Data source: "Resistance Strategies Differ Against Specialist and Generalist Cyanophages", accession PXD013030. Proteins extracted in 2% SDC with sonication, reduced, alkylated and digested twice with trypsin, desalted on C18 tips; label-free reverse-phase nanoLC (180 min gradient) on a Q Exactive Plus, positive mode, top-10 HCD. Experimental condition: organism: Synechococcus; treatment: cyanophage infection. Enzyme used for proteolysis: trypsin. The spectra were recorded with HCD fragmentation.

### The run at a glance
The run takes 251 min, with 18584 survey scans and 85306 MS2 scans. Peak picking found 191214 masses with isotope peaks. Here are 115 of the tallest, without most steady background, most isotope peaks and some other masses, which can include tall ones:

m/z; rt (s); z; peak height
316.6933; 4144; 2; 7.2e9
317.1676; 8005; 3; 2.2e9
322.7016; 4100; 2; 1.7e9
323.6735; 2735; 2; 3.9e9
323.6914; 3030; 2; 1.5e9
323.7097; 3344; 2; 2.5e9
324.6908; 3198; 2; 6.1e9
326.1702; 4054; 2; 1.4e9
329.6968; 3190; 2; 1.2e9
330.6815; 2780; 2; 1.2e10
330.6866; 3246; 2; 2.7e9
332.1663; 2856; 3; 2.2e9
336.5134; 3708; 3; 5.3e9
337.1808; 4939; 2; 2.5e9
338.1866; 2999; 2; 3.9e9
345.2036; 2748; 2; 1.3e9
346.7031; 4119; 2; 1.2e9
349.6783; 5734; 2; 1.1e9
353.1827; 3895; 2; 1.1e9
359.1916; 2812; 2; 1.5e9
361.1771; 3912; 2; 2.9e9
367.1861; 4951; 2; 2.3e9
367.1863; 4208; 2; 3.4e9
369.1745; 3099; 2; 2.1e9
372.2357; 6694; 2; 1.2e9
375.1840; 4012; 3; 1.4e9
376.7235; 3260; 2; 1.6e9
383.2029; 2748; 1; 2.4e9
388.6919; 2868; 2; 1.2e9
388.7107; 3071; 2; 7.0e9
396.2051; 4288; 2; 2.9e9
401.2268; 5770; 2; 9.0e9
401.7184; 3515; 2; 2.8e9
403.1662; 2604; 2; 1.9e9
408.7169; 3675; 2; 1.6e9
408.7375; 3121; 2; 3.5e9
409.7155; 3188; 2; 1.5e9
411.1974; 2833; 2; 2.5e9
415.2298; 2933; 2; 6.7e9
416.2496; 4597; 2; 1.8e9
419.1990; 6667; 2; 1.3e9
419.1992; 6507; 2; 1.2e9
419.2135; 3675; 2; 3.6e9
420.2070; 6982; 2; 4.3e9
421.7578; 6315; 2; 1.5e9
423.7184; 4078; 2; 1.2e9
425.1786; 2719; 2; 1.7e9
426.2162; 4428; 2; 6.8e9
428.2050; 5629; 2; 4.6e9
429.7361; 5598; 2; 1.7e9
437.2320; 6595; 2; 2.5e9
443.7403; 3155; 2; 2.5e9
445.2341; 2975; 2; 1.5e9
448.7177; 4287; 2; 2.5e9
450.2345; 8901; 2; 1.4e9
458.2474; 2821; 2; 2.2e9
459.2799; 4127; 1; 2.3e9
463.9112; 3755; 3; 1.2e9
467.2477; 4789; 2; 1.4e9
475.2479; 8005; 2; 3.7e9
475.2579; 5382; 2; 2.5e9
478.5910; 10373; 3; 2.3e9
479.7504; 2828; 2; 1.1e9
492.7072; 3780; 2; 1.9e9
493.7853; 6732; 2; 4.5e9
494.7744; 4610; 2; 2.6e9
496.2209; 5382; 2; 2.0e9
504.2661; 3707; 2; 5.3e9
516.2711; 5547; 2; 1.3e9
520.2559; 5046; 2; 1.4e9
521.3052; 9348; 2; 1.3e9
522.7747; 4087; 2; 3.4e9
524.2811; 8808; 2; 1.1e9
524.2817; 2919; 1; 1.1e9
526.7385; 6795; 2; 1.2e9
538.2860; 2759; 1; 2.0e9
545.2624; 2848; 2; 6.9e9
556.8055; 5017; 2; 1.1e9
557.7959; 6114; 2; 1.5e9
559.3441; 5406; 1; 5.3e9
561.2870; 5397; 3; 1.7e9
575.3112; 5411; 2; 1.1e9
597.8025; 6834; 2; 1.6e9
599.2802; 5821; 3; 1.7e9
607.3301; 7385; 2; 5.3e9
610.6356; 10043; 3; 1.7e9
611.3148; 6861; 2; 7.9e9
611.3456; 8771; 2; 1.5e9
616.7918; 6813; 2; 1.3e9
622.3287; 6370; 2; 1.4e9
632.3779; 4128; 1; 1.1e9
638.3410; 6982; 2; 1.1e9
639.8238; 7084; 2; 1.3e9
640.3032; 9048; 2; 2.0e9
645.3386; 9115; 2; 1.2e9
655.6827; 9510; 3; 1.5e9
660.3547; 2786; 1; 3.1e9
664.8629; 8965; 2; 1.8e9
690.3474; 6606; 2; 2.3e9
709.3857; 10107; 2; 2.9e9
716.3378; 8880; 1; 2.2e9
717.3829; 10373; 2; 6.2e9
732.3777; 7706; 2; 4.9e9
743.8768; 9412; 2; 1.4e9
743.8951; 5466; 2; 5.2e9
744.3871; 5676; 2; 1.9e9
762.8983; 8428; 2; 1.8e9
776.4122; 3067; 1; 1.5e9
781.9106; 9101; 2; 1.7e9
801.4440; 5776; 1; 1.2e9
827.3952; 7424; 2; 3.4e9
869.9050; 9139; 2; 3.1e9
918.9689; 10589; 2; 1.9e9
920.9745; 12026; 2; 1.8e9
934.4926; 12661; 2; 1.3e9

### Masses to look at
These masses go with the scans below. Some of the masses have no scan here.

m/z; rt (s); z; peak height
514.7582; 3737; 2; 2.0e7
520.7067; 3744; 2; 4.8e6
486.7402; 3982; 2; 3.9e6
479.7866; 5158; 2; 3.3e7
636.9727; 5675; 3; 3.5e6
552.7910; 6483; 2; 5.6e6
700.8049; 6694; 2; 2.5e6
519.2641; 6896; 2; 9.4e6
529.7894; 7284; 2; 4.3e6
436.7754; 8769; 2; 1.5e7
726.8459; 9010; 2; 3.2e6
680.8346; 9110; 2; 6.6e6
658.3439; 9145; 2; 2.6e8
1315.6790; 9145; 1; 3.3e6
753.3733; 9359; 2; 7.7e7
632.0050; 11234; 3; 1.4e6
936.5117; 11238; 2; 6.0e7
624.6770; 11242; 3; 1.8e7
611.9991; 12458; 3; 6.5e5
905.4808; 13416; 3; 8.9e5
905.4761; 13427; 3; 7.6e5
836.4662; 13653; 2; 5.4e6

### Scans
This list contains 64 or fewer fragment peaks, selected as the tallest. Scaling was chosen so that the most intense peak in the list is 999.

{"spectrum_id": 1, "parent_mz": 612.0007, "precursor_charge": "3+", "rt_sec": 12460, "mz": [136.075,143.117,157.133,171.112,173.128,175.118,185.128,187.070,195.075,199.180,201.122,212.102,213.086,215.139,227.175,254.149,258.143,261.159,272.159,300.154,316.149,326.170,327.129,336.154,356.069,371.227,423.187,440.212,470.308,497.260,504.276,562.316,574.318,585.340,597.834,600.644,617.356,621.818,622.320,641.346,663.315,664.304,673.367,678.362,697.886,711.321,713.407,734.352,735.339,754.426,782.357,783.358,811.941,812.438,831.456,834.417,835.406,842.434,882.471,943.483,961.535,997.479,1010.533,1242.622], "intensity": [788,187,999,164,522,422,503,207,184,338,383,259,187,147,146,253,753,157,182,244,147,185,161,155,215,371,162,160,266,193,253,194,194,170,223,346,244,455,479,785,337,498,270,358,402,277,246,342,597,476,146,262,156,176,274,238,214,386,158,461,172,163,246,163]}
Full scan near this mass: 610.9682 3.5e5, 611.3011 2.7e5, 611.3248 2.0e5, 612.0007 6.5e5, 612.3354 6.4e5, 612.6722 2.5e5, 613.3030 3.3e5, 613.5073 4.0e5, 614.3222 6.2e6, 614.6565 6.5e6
Assigned peaks:
y1 +R	175.118
y4 +SIE	504.276
y5 +I	617.356
y6 +H	754.426
y7 +Q	882.471
y8 +Q	1010.533
y9++ +I	562.316
y10++ +A	597.834
y11++ +S	641.346
y12++ +L	697.886
y14++ +DL	811.941
b2 +NP	212.102
b3 +D	327.129
b4 +L	440.212
y8-NH3++	497.260
b2-NH3	195.075
b4-NH3	423.187
b6-H2O	622.320
LSA-H2O internal	254.149
LSA internal	272.159
PDL internal	326.170
y14++ iso1	812.438
Possible peptides:
1. NPDLLSAIQQHISIER (99%)

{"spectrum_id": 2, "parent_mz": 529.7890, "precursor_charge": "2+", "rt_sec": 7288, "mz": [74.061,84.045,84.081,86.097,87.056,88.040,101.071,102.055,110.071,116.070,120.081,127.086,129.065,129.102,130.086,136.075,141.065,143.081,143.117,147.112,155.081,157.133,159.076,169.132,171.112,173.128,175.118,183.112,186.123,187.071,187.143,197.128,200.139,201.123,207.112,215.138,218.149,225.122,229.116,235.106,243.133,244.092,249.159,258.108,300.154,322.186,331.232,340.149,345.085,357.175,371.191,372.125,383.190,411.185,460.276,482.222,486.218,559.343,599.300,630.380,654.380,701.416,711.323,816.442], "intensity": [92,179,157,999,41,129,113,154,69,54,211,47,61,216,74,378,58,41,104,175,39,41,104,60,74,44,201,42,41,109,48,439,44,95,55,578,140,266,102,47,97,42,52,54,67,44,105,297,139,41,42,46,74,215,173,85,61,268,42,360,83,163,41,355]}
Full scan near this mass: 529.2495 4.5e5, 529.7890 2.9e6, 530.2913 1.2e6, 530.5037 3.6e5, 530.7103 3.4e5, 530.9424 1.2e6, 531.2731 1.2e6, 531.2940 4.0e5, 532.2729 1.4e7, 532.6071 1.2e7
Assigned peaks:
y1 +K	147.112
y2 +A	218.149
y3 +I	331.232
y4 +E	460.276
y5 +V	559.343
y6 +A	630.380
y7 +A	701.416
y8 +D	816.442
b2 +EL	243.133
b6	599.300
y1-H2O	129.102
y1-NH3	130.086
y2-H2O	200.139
y2-NH3	201.123
b2-H2O	225.122
b3-H2O	340.149
b4-H2O	411.185
b5-H2O	482.222
a1	102.055
a2	215.138
AA internal	143.081
AV-CO internal	143.117
DA-CO internal	159.076
AV internal	171.112
DA internal	187.071
LD internal	229.116
DAA internal	258.108
LDA internal	300.154
DAAV internal	357.175
LDAA internal	371.191
imm(E-H2O)	84.045
imm(K-NH3)	84.081
imm(L/I)	86.097
imm(D)	88.040
Possible peptides:
1. ELDAAVEIAK (99%)

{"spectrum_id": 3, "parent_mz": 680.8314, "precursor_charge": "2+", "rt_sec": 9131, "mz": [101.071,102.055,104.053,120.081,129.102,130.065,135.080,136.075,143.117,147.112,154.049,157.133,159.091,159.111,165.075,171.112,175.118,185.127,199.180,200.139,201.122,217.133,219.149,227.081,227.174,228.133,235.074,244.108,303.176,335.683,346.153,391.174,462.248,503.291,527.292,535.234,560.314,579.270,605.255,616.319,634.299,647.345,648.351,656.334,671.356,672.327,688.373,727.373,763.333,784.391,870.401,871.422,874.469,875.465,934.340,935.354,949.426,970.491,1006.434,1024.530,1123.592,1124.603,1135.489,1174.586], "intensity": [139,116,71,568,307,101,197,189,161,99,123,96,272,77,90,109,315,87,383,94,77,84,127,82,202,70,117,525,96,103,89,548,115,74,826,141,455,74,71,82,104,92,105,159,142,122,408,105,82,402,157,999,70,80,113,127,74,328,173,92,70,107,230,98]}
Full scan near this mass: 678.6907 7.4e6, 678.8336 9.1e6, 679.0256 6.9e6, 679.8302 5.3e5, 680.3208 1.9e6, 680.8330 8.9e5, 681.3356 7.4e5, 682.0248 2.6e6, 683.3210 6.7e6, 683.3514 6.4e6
Assigned peaks:
y1 +R	175.118
y5	527.292
y6 +E	656.334
y7 +A	727.373
y8 +G	784.391
y9 +S	871.422
y10 +V	970.491
y12 +GF	1174.586
b2 +WG	244.108
b3 +F	391.174
b6 +VSG	634.299
p-NH3++	672.327
imm(E)	102.055
imm(F)	120.081
imm(W)	159.091
Possible peptides:
1. WGFVSGAEPPSAR (99%)

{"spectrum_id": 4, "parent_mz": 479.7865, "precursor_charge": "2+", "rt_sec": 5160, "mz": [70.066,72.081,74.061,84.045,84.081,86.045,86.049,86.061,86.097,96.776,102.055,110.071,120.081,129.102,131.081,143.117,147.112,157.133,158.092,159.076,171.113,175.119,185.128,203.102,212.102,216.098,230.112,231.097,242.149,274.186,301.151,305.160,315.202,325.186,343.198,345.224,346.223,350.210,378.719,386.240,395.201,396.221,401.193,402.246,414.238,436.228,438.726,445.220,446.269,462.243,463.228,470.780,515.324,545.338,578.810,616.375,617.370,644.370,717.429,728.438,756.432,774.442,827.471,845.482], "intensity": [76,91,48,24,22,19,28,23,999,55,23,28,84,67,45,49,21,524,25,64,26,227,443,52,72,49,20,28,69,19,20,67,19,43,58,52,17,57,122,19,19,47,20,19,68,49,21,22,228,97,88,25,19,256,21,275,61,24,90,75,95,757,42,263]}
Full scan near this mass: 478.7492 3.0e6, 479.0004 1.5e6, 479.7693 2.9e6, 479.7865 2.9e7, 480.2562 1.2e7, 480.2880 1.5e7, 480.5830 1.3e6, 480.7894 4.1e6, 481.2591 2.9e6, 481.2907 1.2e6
Assigned peaks:
y1 +R	175.119
y2 +V	274.186
y3 +A	345.224
y4 +T	446.269
y5 +V	545.338
y6 +A	616.375
y7 +T	717.429
y8 +G	774.442
y9 +A	845.482
b2 +LA	185.128
b3 +G	242.149
b4 +T	343.198
b5 +A	414.238
y1-NH3	158.092
y7-H2O++	350.210
y8-H2O	756.432
y8-H2O++	378.719
y9-H2O	827.471
b4-H2O	325.186
b5-H2O	396.221
a2	157.133
a4	315.202
a5	386.240
p-H2O++	470.780
GT-CO internal	131.081
AV-CO internal	143.117
GT internal	159.076
AV internal	171.113
AGT-H2O internal	212.102
AGT internal	230.112
AGTA internal	301.151
imm(V)	72.081
imm(T)	74.061
imm(L/I)	86.097
Possible peptides:
1. LAGTAVTAVR (99%)

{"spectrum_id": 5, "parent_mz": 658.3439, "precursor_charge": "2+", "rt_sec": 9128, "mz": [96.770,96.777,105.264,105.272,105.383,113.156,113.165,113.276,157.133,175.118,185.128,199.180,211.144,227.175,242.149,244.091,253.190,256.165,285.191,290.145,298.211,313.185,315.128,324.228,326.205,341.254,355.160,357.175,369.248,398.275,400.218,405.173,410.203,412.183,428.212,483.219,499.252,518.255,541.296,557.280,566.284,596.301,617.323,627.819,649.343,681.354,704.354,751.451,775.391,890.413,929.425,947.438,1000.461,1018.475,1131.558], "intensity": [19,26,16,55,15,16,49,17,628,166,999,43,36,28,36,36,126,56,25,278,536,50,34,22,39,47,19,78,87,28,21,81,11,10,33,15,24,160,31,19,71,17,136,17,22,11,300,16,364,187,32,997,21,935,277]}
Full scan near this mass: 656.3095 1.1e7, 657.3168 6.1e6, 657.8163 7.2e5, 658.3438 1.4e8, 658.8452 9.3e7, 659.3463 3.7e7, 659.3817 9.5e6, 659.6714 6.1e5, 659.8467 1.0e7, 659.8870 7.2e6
Assigned peaks:
y1 +R	175.118
y2 +D	290.145
y3 +D	405.173
y4 +L	518.255
y5 +V	617.323
y6 +S	704.354
y7 +A	775.391
y8 +D	890.413
y9 +G	947.438
y10 +A	1018.475
y11 +L	1131.558
y11++	566.284
b2 +AL	185.128
b3 +L	298.211
b4 +A	369.248
b6 +GD	541.296
y9-H2O	929.425
y10-H2O	1000.461
y11-H2O++	557.280
b8-H2O	681.354
a2	157.133
a4	341.254
p-H2O++	649.343
LL-CO internal	199.180
LL internal	227.175
LAG internal	242.149
AGD internal	244.091
AGDA internal	315.128
LAGD internal	357.175
Possible peptides:
1. ALLAGDASVLDDR (99%)

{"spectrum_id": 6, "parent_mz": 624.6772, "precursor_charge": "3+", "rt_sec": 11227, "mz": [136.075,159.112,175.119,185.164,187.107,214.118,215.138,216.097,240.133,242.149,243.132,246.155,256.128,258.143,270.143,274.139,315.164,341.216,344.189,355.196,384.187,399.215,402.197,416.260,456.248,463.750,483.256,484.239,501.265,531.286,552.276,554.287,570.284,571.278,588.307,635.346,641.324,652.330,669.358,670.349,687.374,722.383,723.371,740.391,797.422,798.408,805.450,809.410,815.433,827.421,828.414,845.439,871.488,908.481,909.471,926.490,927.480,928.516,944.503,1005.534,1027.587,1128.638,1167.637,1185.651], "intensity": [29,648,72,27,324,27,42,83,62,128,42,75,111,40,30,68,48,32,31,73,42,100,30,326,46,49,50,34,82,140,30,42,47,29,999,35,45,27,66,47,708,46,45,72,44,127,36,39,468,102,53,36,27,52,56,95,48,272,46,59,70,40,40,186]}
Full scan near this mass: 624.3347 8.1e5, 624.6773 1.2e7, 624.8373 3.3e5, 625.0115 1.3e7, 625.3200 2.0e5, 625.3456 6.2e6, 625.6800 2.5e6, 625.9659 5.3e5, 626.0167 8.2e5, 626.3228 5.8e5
Assigned peaks:
y1 +R	175.119
y2 +A	246.155
y4 +GI	416.260
y5 +D	531.286
y7++ +VG	344.189
y8 +Q	815.433
y9 +L	928.516
y10 +V	1027.587
y11 +T	1128.638
b2 +SV	187.107
b3 +S	274.139
b7	687.374
b9 +GT	845.439
b10 +V	944.503
b12 +LQ	1185.651
y8-H2O	797.422
y8-NH3	798.408
y8-H2O++	399.215
b3-H2O	256.128
b4-H2O	355.196
b5-H2O	456.248
b6-H2O	570.284
b6-NH3	571.278
b7-H2O	669.358
b9-H2O	827.421
b9-NH3	828.414
b10-H2O	926.490
b10-NH3	927.480
b12-H2O	1167.637
a2	159.112
NV internal	214.118
TN internal	216.097
VGT-H2O internal	240.133
LQ internal	242.149
VGT internal	258.143
VTN internal	315.164
VLQ internal	341.216
SVTN internal	402.197
Possible peptides:
1. SVSVTNVGTVLQVGDGIAR (99%)

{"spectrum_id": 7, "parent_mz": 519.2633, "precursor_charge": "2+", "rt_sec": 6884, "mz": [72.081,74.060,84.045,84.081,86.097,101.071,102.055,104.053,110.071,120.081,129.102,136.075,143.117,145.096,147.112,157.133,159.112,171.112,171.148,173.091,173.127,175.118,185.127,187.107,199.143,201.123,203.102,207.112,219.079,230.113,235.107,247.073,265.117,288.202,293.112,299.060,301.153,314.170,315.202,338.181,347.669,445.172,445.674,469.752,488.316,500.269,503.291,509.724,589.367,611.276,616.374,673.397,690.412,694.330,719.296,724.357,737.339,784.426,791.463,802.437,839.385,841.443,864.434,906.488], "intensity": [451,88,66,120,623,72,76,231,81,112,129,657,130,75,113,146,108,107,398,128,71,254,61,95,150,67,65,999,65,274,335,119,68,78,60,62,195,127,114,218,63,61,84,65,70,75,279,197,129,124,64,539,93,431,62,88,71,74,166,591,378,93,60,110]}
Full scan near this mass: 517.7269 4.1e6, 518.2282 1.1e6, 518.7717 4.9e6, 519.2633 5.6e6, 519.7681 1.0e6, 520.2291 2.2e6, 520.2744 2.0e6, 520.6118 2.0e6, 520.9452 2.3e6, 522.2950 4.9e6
Assigned peaks:
y1 +R	175.118
y4 +LIS	488.316
y5 +T	589.367
y6 +T	690.412
y7 +T	791.463
y8 +D	906.488
b2 +MD	247.073
y6-NH3	673.397
a2	219.079
imm(T)	74.060
imm(L/I)	86.097
imm(M)	104.053
Possible peptides:
1. MDTTTLISR (90%)

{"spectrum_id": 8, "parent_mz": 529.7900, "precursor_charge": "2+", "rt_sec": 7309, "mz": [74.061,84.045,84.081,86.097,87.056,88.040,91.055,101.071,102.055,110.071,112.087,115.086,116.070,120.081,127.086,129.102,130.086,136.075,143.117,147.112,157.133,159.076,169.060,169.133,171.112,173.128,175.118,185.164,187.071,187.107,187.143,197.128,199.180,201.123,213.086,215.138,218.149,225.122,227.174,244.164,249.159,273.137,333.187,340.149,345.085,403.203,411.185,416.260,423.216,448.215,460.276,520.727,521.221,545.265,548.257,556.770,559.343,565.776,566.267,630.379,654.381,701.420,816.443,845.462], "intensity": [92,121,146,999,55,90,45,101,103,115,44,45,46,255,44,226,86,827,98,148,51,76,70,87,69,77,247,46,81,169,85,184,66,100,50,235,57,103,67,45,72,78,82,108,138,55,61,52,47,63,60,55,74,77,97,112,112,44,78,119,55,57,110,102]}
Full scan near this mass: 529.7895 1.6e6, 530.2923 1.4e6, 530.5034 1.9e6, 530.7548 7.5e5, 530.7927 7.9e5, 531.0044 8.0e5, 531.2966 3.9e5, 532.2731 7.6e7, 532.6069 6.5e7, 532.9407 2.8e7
Same precursor as scan 2 and at about the same time. Recurring here: scan 2's y1, y2, y4, y5, y6, y7 and y8.
Assigned peaks:
y1 +K	147.112
y2 +A	218.149
y4 +EI	460.276
y5 +V	559.343
y6 +A	630.379
y7 +A	701.420
y8 +D	816.443
y1-H2O	129.102
y1-NH3	130.086
y2-NH3	201.123
b2-H2O	225.122
b3-H2O	340.149
b4-H2O	411.185
a1	102.055
a2	215.138
imm(E-H2O)	84.045
imm(K-NH3)	84.081
imm(L/I)	86.097
imm(D)	88.040
Possible peptides:
1. ELDAAVEIAK (99%)

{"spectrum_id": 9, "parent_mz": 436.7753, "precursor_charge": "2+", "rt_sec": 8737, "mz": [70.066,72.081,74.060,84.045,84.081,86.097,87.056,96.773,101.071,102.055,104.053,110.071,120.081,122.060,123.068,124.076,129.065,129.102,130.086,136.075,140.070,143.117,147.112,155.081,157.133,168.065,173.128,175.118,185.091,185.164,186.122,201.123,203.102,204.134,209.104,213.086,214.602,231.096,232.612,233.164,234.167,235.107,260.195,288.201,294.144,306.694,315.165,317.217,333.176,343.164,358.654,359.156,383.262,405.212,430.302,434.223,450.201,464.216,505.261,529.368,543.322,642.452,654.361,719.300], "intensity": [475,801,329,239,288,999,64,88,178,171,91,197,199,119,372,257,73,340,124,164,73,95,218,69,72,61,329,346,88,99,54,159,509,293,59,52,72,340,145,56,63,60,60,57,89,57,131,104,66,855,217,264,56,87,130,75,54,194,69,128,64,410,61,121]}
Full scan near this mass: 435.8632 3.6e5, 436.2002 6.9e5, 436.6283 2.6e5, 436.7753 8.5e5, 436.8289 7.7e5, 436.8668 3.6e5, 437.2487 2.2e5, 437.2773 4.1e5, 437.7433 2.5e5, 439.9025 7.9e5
Assigned peaks:
y1 +K	147.112
y2 +L	260.195
y3 +G	317.217
y4 +L	430.302
y5 +V	529.368
y6 +L	642.452
b2 +TE	231.096
y1-H2O	129.102
y1-NH3	130.086
b2-H2O	213.086
a1	74.060
a2	203.102
LVLG internal	383.262
imm(V)	72.081
imm(E-H2O)	84.045
imm(K-NH3)	84.081
imm(L/I)	86.097
imm(E)	102.055
Possible peptides:
1. TELVLGLK (99%)

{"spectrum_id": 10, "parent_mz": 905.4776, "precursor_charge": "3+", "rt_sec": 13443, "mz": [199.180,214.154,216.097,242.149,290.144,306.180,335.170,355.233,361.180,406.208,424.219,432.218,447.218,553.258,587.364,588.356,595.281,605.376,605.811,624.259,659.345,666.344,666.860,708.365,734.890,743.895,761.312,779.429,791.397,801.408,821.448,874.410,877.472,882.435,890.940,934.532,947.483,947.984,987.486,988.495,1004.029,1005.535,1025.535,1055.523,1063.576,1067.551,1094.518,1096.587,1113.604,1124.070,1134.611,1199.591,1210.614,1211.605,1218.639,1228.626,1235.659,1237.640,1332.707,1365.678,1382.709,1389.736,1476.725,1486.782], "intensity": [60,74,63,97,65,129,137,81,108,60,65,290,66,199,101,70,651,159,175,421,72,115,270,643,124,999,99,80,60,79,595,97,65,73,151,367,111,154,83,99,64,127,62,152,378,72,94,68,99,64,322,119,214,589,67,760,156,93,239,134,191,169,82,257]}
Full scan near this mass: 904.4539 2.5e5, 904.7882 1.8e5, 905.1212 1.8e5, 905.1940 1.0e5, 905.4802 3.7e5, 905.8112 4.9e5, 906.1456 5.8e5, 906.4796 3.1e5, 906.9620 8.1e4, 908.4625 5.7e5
Assigned peaks:
y2 +DR	290.144
y3 +A	361.180
y4 +A	432.218
y5 +Y	595.281
y6 +L	708.365
y7 +L	821.448
y8 +L	934.532
y9 +E	1063.576
y10 +A	1134.611
y11 +T	1235.659
y12 +P	1332.707
y12++	666.860
y13 +G	1389.736
y14 +P	1486.782
y14++	743.895
y15++ +D	801.408
y20++	1055.523
b2 +QL	242.149
b3 +L	355.233
b5 +LH	605.376
b10	1113.604
b11 +D	1228.626
b13 +PG	1382.709
b17++	890.940
b18++ +L	947.483
b19++ +L	1004.029
y11-NH3	1218.639
y14-H2O++	734.890
b5-H2O	587.364
b9-NH3	1025.535
b11-H2O	1210.614
b11-NH3	1211.605
b11-H2O++	605.811
b13-NH3	1365.678
b17-NH3++	882.435
a2	214.154
PGPTA internal	424.219
PGPTAE internal	553.258
PPQDAD internal	624.259
b18++ iso1	947.984
Possible peptides:
1. QLLLHPPQDADPGPTAELLLYAADR (99%)

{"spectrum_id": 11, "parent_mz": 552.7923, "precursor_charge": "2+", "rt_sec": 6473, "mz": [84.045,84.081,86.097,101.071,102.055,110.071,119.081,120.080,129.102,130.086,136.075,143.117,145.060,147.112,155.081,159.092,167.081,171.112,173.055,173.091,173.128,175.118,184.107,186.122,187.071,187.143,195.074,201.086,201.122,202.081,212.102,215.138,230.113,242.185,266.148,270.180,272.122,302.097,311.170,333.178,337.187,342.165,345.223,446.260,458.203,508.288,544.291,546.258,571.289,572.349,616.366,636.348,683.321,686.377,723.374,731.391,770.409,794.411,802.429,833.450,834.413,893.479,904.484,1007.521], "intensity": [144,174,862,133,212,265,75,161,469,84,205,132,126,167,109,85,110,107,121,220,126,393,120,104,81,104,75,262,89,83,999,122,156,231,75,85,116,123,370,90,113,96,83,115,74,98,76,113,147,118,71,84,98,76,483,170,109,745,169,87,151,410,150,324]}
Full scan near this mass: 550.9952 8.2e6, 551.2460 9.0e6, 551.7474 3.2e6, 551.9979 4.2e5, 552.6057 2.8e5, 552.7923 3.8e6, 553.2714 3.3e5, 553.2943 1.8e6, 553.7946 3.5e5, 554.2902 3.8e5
Assigned peaks:
y1 +R	175.118
y3 +GI	345.223
y4 +Y	508.288
y5 +Q	636.348
y6 +S	723.374
y7 +A	794.411
y8 +V	893.479
y9 +N	1007.521
b2 +PN	212.102
b3 +V	311.170
b2-NH3	195.074
a2	184.107
VA-CO internal	143.117
VA internal	171.112
imm(Q-NH3)	84.045
imm(L/I)	86.097
imm(Q)	101.071
imm(Y)	136.075
Possible peptides:
1. PNVASQYGIR (99%)

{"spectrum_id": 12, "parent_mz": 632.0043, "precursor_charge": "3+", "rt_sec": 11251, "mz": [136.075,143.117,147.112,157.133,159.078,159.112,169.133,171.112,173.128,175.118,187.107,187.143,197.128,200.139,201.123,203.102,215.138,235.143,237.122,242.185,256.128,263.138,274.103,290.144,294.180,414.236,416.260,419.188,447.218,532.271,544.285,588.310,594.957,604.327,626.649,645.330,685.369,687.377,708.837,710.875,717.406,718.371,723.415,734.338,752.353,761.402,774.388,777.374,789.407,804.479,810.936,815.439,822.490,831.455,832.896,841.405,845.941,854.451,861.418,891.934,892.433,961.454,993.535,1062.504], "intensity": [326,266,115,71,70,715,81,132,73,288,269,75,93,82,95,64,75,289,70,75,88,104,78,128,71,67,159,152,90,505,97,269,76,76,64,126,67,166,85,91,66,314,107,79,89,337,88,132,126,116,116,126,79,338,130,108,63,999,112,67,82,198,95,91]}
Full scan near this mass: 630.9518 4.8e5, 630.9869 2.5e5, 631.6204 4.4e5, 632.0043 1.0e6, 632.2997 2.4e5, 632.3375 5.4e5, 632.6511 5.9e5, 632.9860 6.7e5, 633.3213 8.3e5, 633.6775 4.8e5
Assigned peaks: none made
Possible peptides: unknown

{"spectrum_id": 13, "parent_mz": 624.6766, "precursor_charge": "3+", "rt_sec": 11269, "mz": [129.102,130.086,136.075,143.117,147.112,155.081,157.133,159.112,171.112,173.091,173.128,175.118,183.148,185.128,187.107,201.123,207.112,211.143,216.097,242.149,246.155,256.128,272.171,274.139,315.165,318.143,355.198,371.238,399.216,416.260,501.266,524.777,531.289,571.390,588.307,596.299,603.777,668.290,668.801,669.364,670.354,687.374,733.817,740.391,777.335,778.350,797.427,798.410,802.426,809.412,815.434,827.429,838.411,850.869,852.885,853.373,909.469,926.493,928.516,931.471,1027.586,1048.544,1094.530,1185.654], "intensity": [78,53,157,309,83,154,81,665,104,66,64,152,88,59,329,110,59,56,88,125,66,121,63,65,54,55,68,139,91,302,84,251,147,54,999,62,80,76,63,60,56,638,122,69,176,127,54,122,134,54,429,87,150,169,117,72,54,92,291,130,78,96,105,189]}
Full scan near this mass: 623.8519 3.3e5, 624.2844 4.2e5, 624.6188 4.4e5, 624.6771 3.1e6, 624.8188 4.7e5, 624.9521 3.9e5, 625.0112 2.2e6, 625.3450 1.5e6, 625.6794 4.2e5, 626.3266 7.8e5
The same precursor as scan 6. Shared peaks include that scan's b12, y1, y2, y4, y5, y8, y9 and y10.
Assigned peaks:
y1 +R	175.118
y2 +A	246.155
y4 +GI	416.260
y5 +D	531.289
y8 +QVG	815.434
y9 +L	928.516
y10 +V	1027.586
b2 +SV	187.107
b3 +S	274.139
b12	1185.654
y8-H2O	797.427
y8-NH3	798.410
y8-H2O++	399.216
b3-H2O	256.128
b4-H2O	355.198
b9-H2O	827.429
b10-H2O	926.493
a2	159.112
GI-CO internal	143.117
IA-CO internal	157.133
GI internal	171.112
VT-CO internal	173.128
IA internal	185.128
VT internal	201.123
TN internal	216.097
LQ internal	242.149
VTN internal	315.165
Possible peptides:
1. SVSVTNVGTVLQVGDGIAR (99%)

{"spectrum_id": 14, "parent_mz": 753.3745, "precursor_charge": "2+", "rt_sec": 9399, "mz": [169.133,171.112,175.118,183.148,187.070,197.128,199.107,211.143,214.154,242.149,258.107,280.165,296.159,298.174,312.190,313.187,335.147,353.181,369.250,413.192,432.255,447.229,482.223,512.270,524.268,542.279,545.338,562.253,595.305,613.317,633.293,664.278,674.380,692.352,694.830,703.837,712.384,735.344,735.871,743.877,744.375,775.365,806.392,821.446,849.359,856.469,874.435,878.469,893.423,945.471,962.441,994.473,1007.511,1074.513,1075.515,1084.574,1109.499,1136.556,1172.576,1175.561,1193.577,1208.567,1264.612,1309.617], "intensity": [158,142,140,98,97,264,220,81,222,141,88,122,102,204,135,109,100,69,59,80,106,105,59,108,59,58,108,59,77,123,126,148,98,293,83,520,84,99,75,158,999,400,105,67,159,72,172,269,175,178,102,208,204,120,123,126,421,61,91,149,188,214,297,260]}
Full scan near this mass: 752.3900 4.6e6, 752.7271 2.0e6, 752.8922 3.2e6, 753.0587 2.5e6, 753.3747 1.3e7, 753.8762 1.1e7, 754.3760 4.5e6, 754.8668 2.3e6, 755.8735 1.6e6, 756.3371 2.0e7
Assigned peaks:
y1 +R	175.118
y2 +C[Carbamidomethyl]	335.147
y4 +FI	595.305
y5 +P	692.352
y6 +N	806.392
y7 +S	893.423
y8 +T	994.473
y9 +D	1109.499
y10 +V	1208.567
y11 +T	1309.617
y12++ +P	703.837
b2 +VP	197.128
b3 +T	298.174
b5 +VD	512.270
b6 +T	613.317
y12-H2O++	694.830
b3-H2O	280.165
a2	169.133
PT-CO internal	171.112
PT internal	199.107
Possible peptides:
1. VPTVDTSNPFIC[Carbamidomethyl]R (99%)

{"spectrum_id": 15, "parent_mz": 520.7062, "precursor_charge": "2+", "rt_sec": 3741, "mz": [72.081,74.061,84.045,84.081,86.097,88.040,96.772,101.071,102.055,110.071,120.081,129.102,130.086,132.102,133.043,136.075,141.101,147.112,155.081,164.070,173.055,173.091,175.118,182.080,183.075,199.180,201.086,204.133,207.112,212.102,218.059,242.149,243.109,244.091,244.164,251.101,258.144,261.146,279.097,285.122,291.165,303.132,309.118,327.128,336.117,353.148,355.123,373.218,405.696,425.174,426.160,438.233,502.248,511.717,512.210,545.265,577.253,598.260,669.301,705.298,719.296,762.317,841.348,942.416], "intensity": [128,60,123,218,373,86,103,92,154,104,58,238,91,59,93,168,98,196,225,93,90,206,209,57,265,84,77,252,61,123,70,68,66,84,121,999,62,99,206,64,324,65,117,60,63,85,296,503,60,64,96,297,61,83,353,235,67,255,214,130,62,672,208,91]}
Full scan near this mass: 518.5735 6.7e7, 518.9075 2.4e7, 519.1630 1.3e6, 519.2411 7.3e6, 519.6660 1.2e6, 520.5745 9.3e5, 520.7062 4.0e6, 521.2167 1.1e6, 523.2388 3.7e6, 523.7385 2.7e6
Assigned peaks:
y1 +R	175.118
y3 +PT	373.218
y5 +GD	545.265
y6 +C[Carbamidomethyl]	705.298
y6++	353.148
y7 +G	762.317
b2 +DY	279.097
b3 +G	336.117
a1	88.040
a2	251.101
imm(T)	74.061
imm(C(cam))	133.043
imm(Y)	136.075
Possible peptides:
1. DYGC[Carbamidomethyl]GDPTR (95%)

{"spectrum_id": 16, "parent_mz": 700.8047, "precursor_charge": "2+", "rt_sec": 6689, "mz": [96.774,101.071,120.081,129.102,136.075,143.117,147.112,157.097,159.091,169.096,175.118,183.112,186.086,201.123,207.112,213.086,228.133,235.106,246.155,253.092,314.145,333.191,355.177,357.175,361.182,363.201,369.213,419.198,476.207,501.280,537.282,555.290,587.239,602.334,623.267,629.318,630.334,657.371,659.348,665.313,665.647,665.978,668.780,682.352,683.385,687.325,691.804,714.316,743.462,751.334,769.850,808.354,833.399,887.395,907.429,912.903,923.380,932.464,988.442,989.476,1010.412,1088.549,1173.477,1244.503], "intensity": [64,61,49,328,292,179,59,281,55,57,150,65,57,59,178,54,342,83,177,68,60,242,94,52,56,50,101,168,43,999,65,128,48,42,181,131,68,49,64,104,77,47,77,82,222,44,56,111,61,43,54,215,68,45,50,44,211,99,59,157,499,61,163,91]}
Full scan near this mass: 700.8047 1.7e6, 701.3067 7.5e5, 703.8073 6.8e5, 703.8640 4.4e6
Assigned peaks:
y1 +R	175.118
y2 +A	246.155
y3 +D	361.182
y4 +D	476.207
y6 +QF	751.334
y7 +G	808.354
y8 +D	923.380
y9 +S	1010.412
y10 +Y	1173.477
y10++	587.239
y11 +A	1244.503
b2 +GV	157.097
b3 +A	228.133
a2	129.102
p-H2O++	691.804
GQ internal	186.086
AY-CO internal	207.112
AY internal	235.106
imm(Q)	101.071
imm(F)	120.081
imm(Y)	136.075
Possible peptides:
1. GVAYSDGQFDDAR (99%)

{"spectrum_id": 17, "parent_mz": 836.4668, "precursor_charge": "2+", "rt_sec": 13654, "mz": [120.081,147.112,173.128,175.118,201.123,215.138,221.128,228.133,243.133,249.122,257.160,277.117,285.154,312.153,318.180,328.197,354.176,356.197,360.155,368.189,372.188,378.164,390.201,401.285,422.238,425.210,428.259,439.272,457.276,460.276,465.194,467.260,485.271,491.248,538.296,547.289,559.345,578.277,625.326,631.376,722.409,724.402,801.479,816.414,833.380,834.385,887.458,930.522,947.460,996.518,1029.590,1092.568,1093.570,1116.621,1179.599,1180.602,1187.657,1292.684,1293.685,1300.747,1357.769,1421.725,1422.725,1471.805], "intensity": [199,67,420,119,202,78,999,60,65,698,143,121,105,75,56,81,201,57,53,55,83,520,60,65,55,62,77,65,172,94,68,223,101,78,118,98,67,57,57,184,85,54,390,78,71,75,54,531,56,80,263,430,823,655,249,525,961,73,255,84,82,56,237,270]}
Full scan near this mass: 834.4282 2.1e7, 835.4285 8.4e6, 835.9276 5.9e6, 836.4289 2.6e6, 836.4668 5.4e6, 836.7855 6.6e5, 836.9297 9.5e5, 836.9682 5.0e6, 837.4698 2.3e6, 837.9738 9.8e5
Assigned peaks:
y1 +R	175.118
y3 +LL	401.285
y5 +TE	631.376
y7 +GI	801.479
y8 +E	930.522
y9 +V	1029.590
y10 +S	1116.621
y11 +A	1187.657
y12 +I	1300.747
y13 +G	1357.769
y15 +GG	1471.805
b2 +TV	201.123
b5 +GGG	372.188
b6 +I	485.271
b5-H2O	354.176
b6-H2O	467.260
b7-H2O	538.296
b8-H2O	625.326
b9-H2O	724.402
a2	173.128
a6	457.276
IT internal	215.138
GGI internal	228.133
EL internal	243.133
GGGI internal	285.154
Possible peptides:
1. TVGGGIASVEGITELLR (99%)

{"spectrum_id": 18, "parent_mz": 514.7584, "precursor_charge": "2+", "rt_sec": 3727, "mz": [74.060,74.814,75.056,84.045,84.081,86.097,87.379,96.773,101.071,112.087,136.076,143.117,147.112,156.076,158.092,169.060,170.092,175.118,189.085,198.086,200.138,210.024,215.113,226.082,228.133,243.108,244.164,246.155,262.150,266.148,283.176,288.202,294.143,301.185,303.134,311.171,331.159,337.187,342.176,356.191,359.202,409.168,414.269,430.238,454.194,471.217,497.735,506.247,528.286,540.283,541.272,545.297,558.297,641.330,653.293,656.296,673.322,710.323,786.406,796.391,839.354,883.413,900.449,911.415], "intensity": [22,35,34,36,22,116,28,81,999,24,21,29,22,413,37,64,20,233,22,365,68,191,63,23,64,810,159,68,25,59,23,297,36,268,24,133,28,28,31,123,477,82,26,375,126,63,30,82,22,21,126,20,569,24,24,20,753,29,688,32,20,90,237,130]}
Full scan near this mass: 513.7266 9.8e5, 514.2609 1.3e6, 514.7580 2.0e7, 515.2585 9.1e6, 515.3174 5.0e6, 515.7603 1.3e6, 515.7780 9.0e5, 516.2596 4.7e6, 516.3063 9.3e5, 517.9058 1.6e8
Assigned peaks:
y1 +R	175.118
y2 +S	262.150
y3 +P	359.202
y4 +A	430.238
y5 +Q	558.297
y6 +D	673.322
y7 +L	786.406
y8 +N	900.449
b2 +[Carbamidomethyl]-AN	243.108
b3 +L	356.191
b4 +D	471.217
y1-NH3	158.092
y3-NH3	342.176
y5-H2O	540.283
y5-NH3	541.272
y6-NH3	656.296
b2-NH3	226.082
b4-NH3	454.194
a1	101.071
a2	215.113
p-NH3++	506.247
NL-CO internal	200.138
NL internal	228.133
imm(Q-NH3)	84.045
imm(L/I)	86.097
imm(R-NH3)	112.087
Possible peptides:
1. [Carbamidomethyl]-ANLDQAPSR (85%)

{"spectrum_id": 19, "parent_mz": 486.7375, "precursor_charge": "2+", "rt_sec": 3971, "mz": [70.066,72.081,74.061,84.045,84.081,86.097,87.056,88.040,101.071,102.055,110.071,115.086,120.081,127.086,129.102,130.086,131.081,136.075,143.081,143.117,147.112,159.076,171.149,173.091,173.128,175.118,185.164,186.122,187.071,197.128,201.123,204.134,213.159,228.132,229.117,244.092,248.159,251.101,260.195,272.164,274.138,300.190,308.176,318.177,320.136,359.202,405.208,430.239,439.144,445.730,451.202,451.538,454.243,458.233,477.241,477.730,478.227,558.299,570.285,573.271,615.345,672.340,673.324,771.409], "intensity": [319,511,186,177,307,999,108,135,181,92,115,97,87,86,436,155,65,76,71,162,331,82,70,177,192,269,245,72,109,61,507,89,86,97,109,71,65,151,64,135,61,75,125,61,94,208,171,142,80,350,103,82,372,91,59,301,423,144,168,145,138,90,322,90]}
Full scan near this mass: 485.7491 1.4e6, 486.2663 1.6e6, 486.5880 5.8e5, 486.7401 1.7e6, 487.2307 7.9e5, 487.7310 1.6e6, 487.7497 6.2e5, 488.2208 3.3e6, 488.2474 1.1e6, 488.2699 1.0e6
Relative to scan 18, the neutral mass is about 56.04 Da lighter. Recurring here: that scan's y1, y3, y4, y5 and y6. Shifted by that mass: that scan's b2 to 187.071.
Assigned peaks:
y1 +R	175.118
y3 +PS	359.202
y4 +A	430.239
y5 +Q	558.299
y6 +D	673.324
b2 +AN[Deamidated]	187.071
a2	159.076
p-H2O++	477.730
p-NH3++	478.227
imm(P)	70.066
imm(Q-NH3)	84.045
imm(L/I)	86.097
imm(D)	88.040
imm(Q)	101.071
Possible peptides:
1. AN[Deamidated]LDQAPSR (80%)

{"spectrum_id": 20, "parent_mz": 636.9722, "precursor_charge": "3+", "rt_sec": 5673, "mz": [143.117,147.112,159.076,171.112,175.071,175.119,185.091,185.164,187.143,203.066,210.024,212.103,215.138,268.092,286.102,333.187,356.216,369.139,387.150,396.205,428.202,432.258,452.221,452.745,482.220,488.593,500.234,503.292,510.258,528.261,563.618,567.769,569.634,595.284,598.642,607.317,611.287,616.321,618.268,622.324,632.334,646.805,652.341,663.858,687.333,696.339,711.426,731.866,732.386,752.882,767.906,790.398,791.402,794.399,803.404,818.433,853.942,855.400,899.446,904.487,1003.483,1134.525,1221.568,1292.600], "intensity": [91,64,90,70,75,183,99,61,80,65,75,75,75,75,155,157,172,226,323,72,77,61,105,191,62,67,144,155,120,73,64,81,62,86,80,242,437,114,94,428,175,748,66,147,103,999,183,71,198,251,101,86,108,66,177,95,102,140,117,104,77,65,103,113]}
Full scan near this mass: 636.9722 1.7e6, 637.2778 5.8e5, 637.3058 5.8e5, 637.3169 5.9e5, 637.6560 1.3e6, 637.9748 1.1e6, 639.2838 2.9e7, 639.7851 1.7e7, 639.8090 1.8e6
Assigned peaks:
y1 +R	175.119
y3 +SA	333.187
y4 +V	432.258
y5 +A	503.292
y6 +E	632.334
y8 +SK[Carbamidomethyl]	904.487
y8++	452.745
y9++ +D	510.258
y10 +D	1134.525
y10++	567.769
y11 +S	1221.568
y11++	611.287
y12 +A	1292.600
y12++	646.805
y13++ +V	696.339
y14++ +I	752.882
y15++ +T	803.404
b2 +DS	203.066
y13-H2O++	687.333
y15-H2O++	794.399
b3-H2O	286.102
b4-H2O	387.150
b5-H2O	500.234
a2	175.071
VA-CO internal	143.117
AS internal	159.076
VA internal	171.112
TI-CO internal	187.143
TI internal	215.138
Possible peptides:
1. DSTTIVASDDSK[Carbamidomethyl]EAVSAR (75%)

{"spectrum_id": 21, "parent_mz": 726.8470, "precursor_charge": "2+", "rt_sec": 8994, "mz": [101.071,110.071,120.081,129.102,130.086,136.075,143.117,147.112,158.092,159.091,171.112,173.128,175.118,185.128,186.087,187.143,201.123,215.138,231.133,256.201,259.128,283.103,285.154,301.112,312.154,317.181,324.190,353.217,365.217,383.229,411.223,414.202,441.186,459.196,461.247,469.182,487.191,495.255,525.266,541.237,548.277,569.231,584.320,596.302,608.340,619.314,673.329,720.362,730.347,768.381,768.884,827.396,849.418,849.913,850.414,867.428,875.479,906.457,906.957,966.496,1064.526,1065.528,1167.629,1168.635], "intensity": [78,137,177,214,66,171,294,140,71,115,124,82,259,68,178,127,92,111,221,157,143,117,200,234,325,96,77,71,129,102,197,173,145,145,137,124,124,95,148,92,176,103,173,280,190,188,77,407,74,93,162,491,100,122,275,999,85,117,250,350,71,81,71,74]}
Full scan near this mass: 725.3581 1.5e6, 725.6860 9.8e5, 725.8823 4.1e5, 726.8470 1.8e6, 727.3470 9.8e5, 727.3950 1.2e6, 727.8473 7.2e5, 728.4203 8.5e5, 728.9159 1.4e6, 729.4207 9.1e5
Assigned peaks:
y1 +R	175.118
y5	461.247
y6 +S	548.277
y7 +A	619.314
y8 +T	720.362
y9 +F	867.428
y10 +V	966.496
b3 +EGN	301.112
b4 +W	487.191
y1-NH3	158.092
y9-H2O	849.418
b3-H2O	283.103
b4-H2O	469.182
b5-NH3	569.231
a4	459.196
imm(F)	120.081
imm(W)	159.091
Possible peptides:
1. EGNWVFTASGSAAR (99%)

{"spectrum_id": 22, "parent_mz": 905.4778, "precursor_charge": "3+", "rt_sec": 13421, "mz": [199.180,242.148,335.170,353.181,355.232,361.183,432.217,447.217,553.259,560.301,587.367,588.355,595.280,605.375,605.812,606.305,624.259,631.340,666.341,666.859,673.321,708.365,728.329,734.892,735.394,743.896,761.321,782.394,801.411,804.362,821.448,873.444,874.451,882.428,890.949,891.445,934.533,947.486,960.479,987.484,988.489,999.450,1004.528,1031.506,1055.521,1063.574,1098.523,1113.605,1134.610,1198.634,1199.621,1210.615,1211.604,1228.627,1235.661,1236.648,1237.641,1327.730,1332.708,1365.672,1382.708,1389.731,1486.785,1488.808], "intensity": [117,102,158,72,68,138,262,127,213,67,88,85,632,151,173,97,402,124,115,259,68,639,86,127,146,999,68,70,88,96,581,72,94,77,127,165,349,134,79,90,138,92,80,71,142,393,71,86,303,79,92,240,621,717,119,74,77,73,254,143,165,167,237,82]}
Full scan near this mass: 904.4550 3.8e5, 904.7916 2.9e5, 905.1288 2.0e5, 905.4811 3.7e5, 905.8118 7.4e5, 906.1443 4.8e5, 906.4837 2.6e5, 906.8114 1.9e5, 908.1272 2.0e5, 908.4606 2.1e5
Same precursor as scan 10 and at about the same time. The peaks in common include scan 10's y11, y12, y12++, y13, y14, y14++, y15++ and y20++.
Assigned peaks:
y3 +ADR	361.183
y4 +A	432.217
y5 +Y	595.280
y6 +L	708.365
y7 +L	821.448
y8 +L	934.533
y9 +E	1063.574
y10 +A	1134.610
y11 +T	1235.661
y12 +P	1332.708
y12++	666.859
y13 +G	1389.731
y14 +P	1486.785
y14++	743.896
y15++ +D	801.411
y20++	1055.521
b2 +QL	242.148
b3 +L	355.232
b5 +LH	605.375
b10	1113.605
b11 +D	1228.627
b13 +PG	1382.708
b17++	890.949
b18++ +L	947.486
y14-H2O++	734.892
b5-H2O	587.367
b11-H2O	1210.615
b11-NH3	1211.604
b11-H2O++	605.812
b11-NH3++	606.305
b13-NH3	1365.672
b15-NH3++	782.394
b17-NH3++	882.428
PGPT internal	353.181
PGPTAE internal	553.259
PPQDAD internal	624.259
y14-H2O++ iso1	735.394
b17++ iso1	891.445
Possible peptides:
1. QLLLHPPQDADPGPTAELLLYAADR (99%)

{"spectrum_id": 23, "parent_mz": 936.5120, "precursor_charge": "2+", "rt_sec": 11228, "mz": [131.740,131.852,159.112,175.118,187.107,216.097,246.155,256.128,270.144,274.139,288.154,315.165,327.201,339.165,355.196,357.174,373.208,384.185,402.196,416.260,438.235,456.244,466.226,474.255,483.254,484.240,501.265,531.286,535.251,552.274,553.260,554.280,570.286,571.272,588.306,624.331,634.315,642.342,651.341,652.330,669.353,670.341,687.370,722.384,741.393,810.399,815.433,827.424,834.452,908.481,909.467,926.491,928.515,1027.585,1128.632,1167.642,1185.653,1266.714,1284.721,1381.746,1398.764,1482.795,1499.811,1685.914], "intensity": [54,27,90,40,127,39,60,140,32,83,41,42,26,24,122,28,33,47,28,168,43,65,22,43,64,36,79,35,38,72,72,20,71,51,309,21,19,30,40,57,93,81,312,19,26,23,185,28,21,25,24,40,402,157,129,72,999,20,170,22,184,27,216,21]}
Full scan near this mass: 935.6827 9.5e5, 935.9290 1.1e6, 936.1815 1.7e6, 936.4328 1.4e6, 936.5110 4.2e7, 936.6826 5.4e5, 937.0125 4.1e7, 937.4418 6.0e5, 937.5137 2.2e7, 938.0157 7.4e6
Same neutral mass as scan 6, in a different charge state and at about the same time. Recurring here: scan 6's y1, y2, y4, y5, y8, y9, y10 and y11.
Assigned peaks:
y1 +R	175.118
y2 +A	246.155
y4 +GI	416.260
y5 +D	531.286
y8 +QVG	815.433
y9 +L	928.515
y10 +V	1027.585
y11 +T	1128.632
y14 +NVG	1398.764
y15 +T	1499.811
y17 +SV	1685.914
b2 +SV	187.107
b3 +S	274.139
b4 +V	373.208
b5 +T	474.255
b7 +NV	687.370
b12	1185.653
b13 +V	1284.721
y14-NH3	1381.746
y15-NH3	1482.795
y17-H2O++	834.452
b3-H2O	256.128
b4-H2O	355.196
b5-H2O	456.244
b6-H2O	570.286
b6-NH3	571.272
b7-H2O	669.353
b7-NH3	670.341
b9-H2O	827.424
b10-H2O	926.491
b12-H2O	1167.642
a2	159.112
TN internal	216.097
SVT-H2O internal	270.144
SVT internal	288.154
VTN internal	315.165
DGIA internal	357.174
SVTN internal	402.196
Possible peptides:
1. SVSVTNVGTVLQVGDGIAR (99%)

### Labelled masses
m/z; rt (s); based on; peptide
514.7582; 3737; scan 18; [Carbamidomethyl]-ANLDQAPSR
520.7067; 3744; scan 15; DYGC[Carbamidomethyl]GDPTR
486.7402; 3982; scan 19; AN[Deamidated]LDQAPSR (uncertain)
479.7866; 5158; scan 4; LAGTAVTAVR
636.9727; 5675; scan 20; DSTTIVASDDSK[Carbamidomethyl]EAVSAR (uncertain)
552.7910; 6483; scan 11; PNVASQYGIR
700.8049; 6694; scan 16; GVAYSDGQFDDAR
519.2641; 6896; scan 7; MDTTTLISR
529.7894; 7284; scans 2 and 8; ELDAAVEIAK
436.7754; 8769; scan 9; TELVLGLK
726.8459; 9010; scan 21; EGNWVFTASGSAAR
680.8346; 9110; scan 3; WGFVSGAEPPSAR
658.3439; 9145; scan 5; ALLAGDASVLDDR
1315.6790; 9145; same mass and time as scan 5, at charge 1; ALLAGDASVLDDR
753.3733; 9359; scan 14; VPTVDTSNPFIC[Carbamidomethyl]R
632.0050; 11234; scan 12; unknown
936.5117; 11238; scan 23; SVSVTNVGTVLQVGDGIAR
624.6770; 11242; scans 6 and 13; SVSVTNVGTVLQVGDGIAR
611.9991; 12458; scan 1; NPDLLSAIQQHISIER
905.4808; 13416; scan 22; QLLLHPPQDADPGPTAELLLYAADR
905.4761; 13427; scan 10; QLLLHPPQDADPGPTAELLLYAADR
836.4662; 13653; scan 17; TVGGGIASVEGITELLR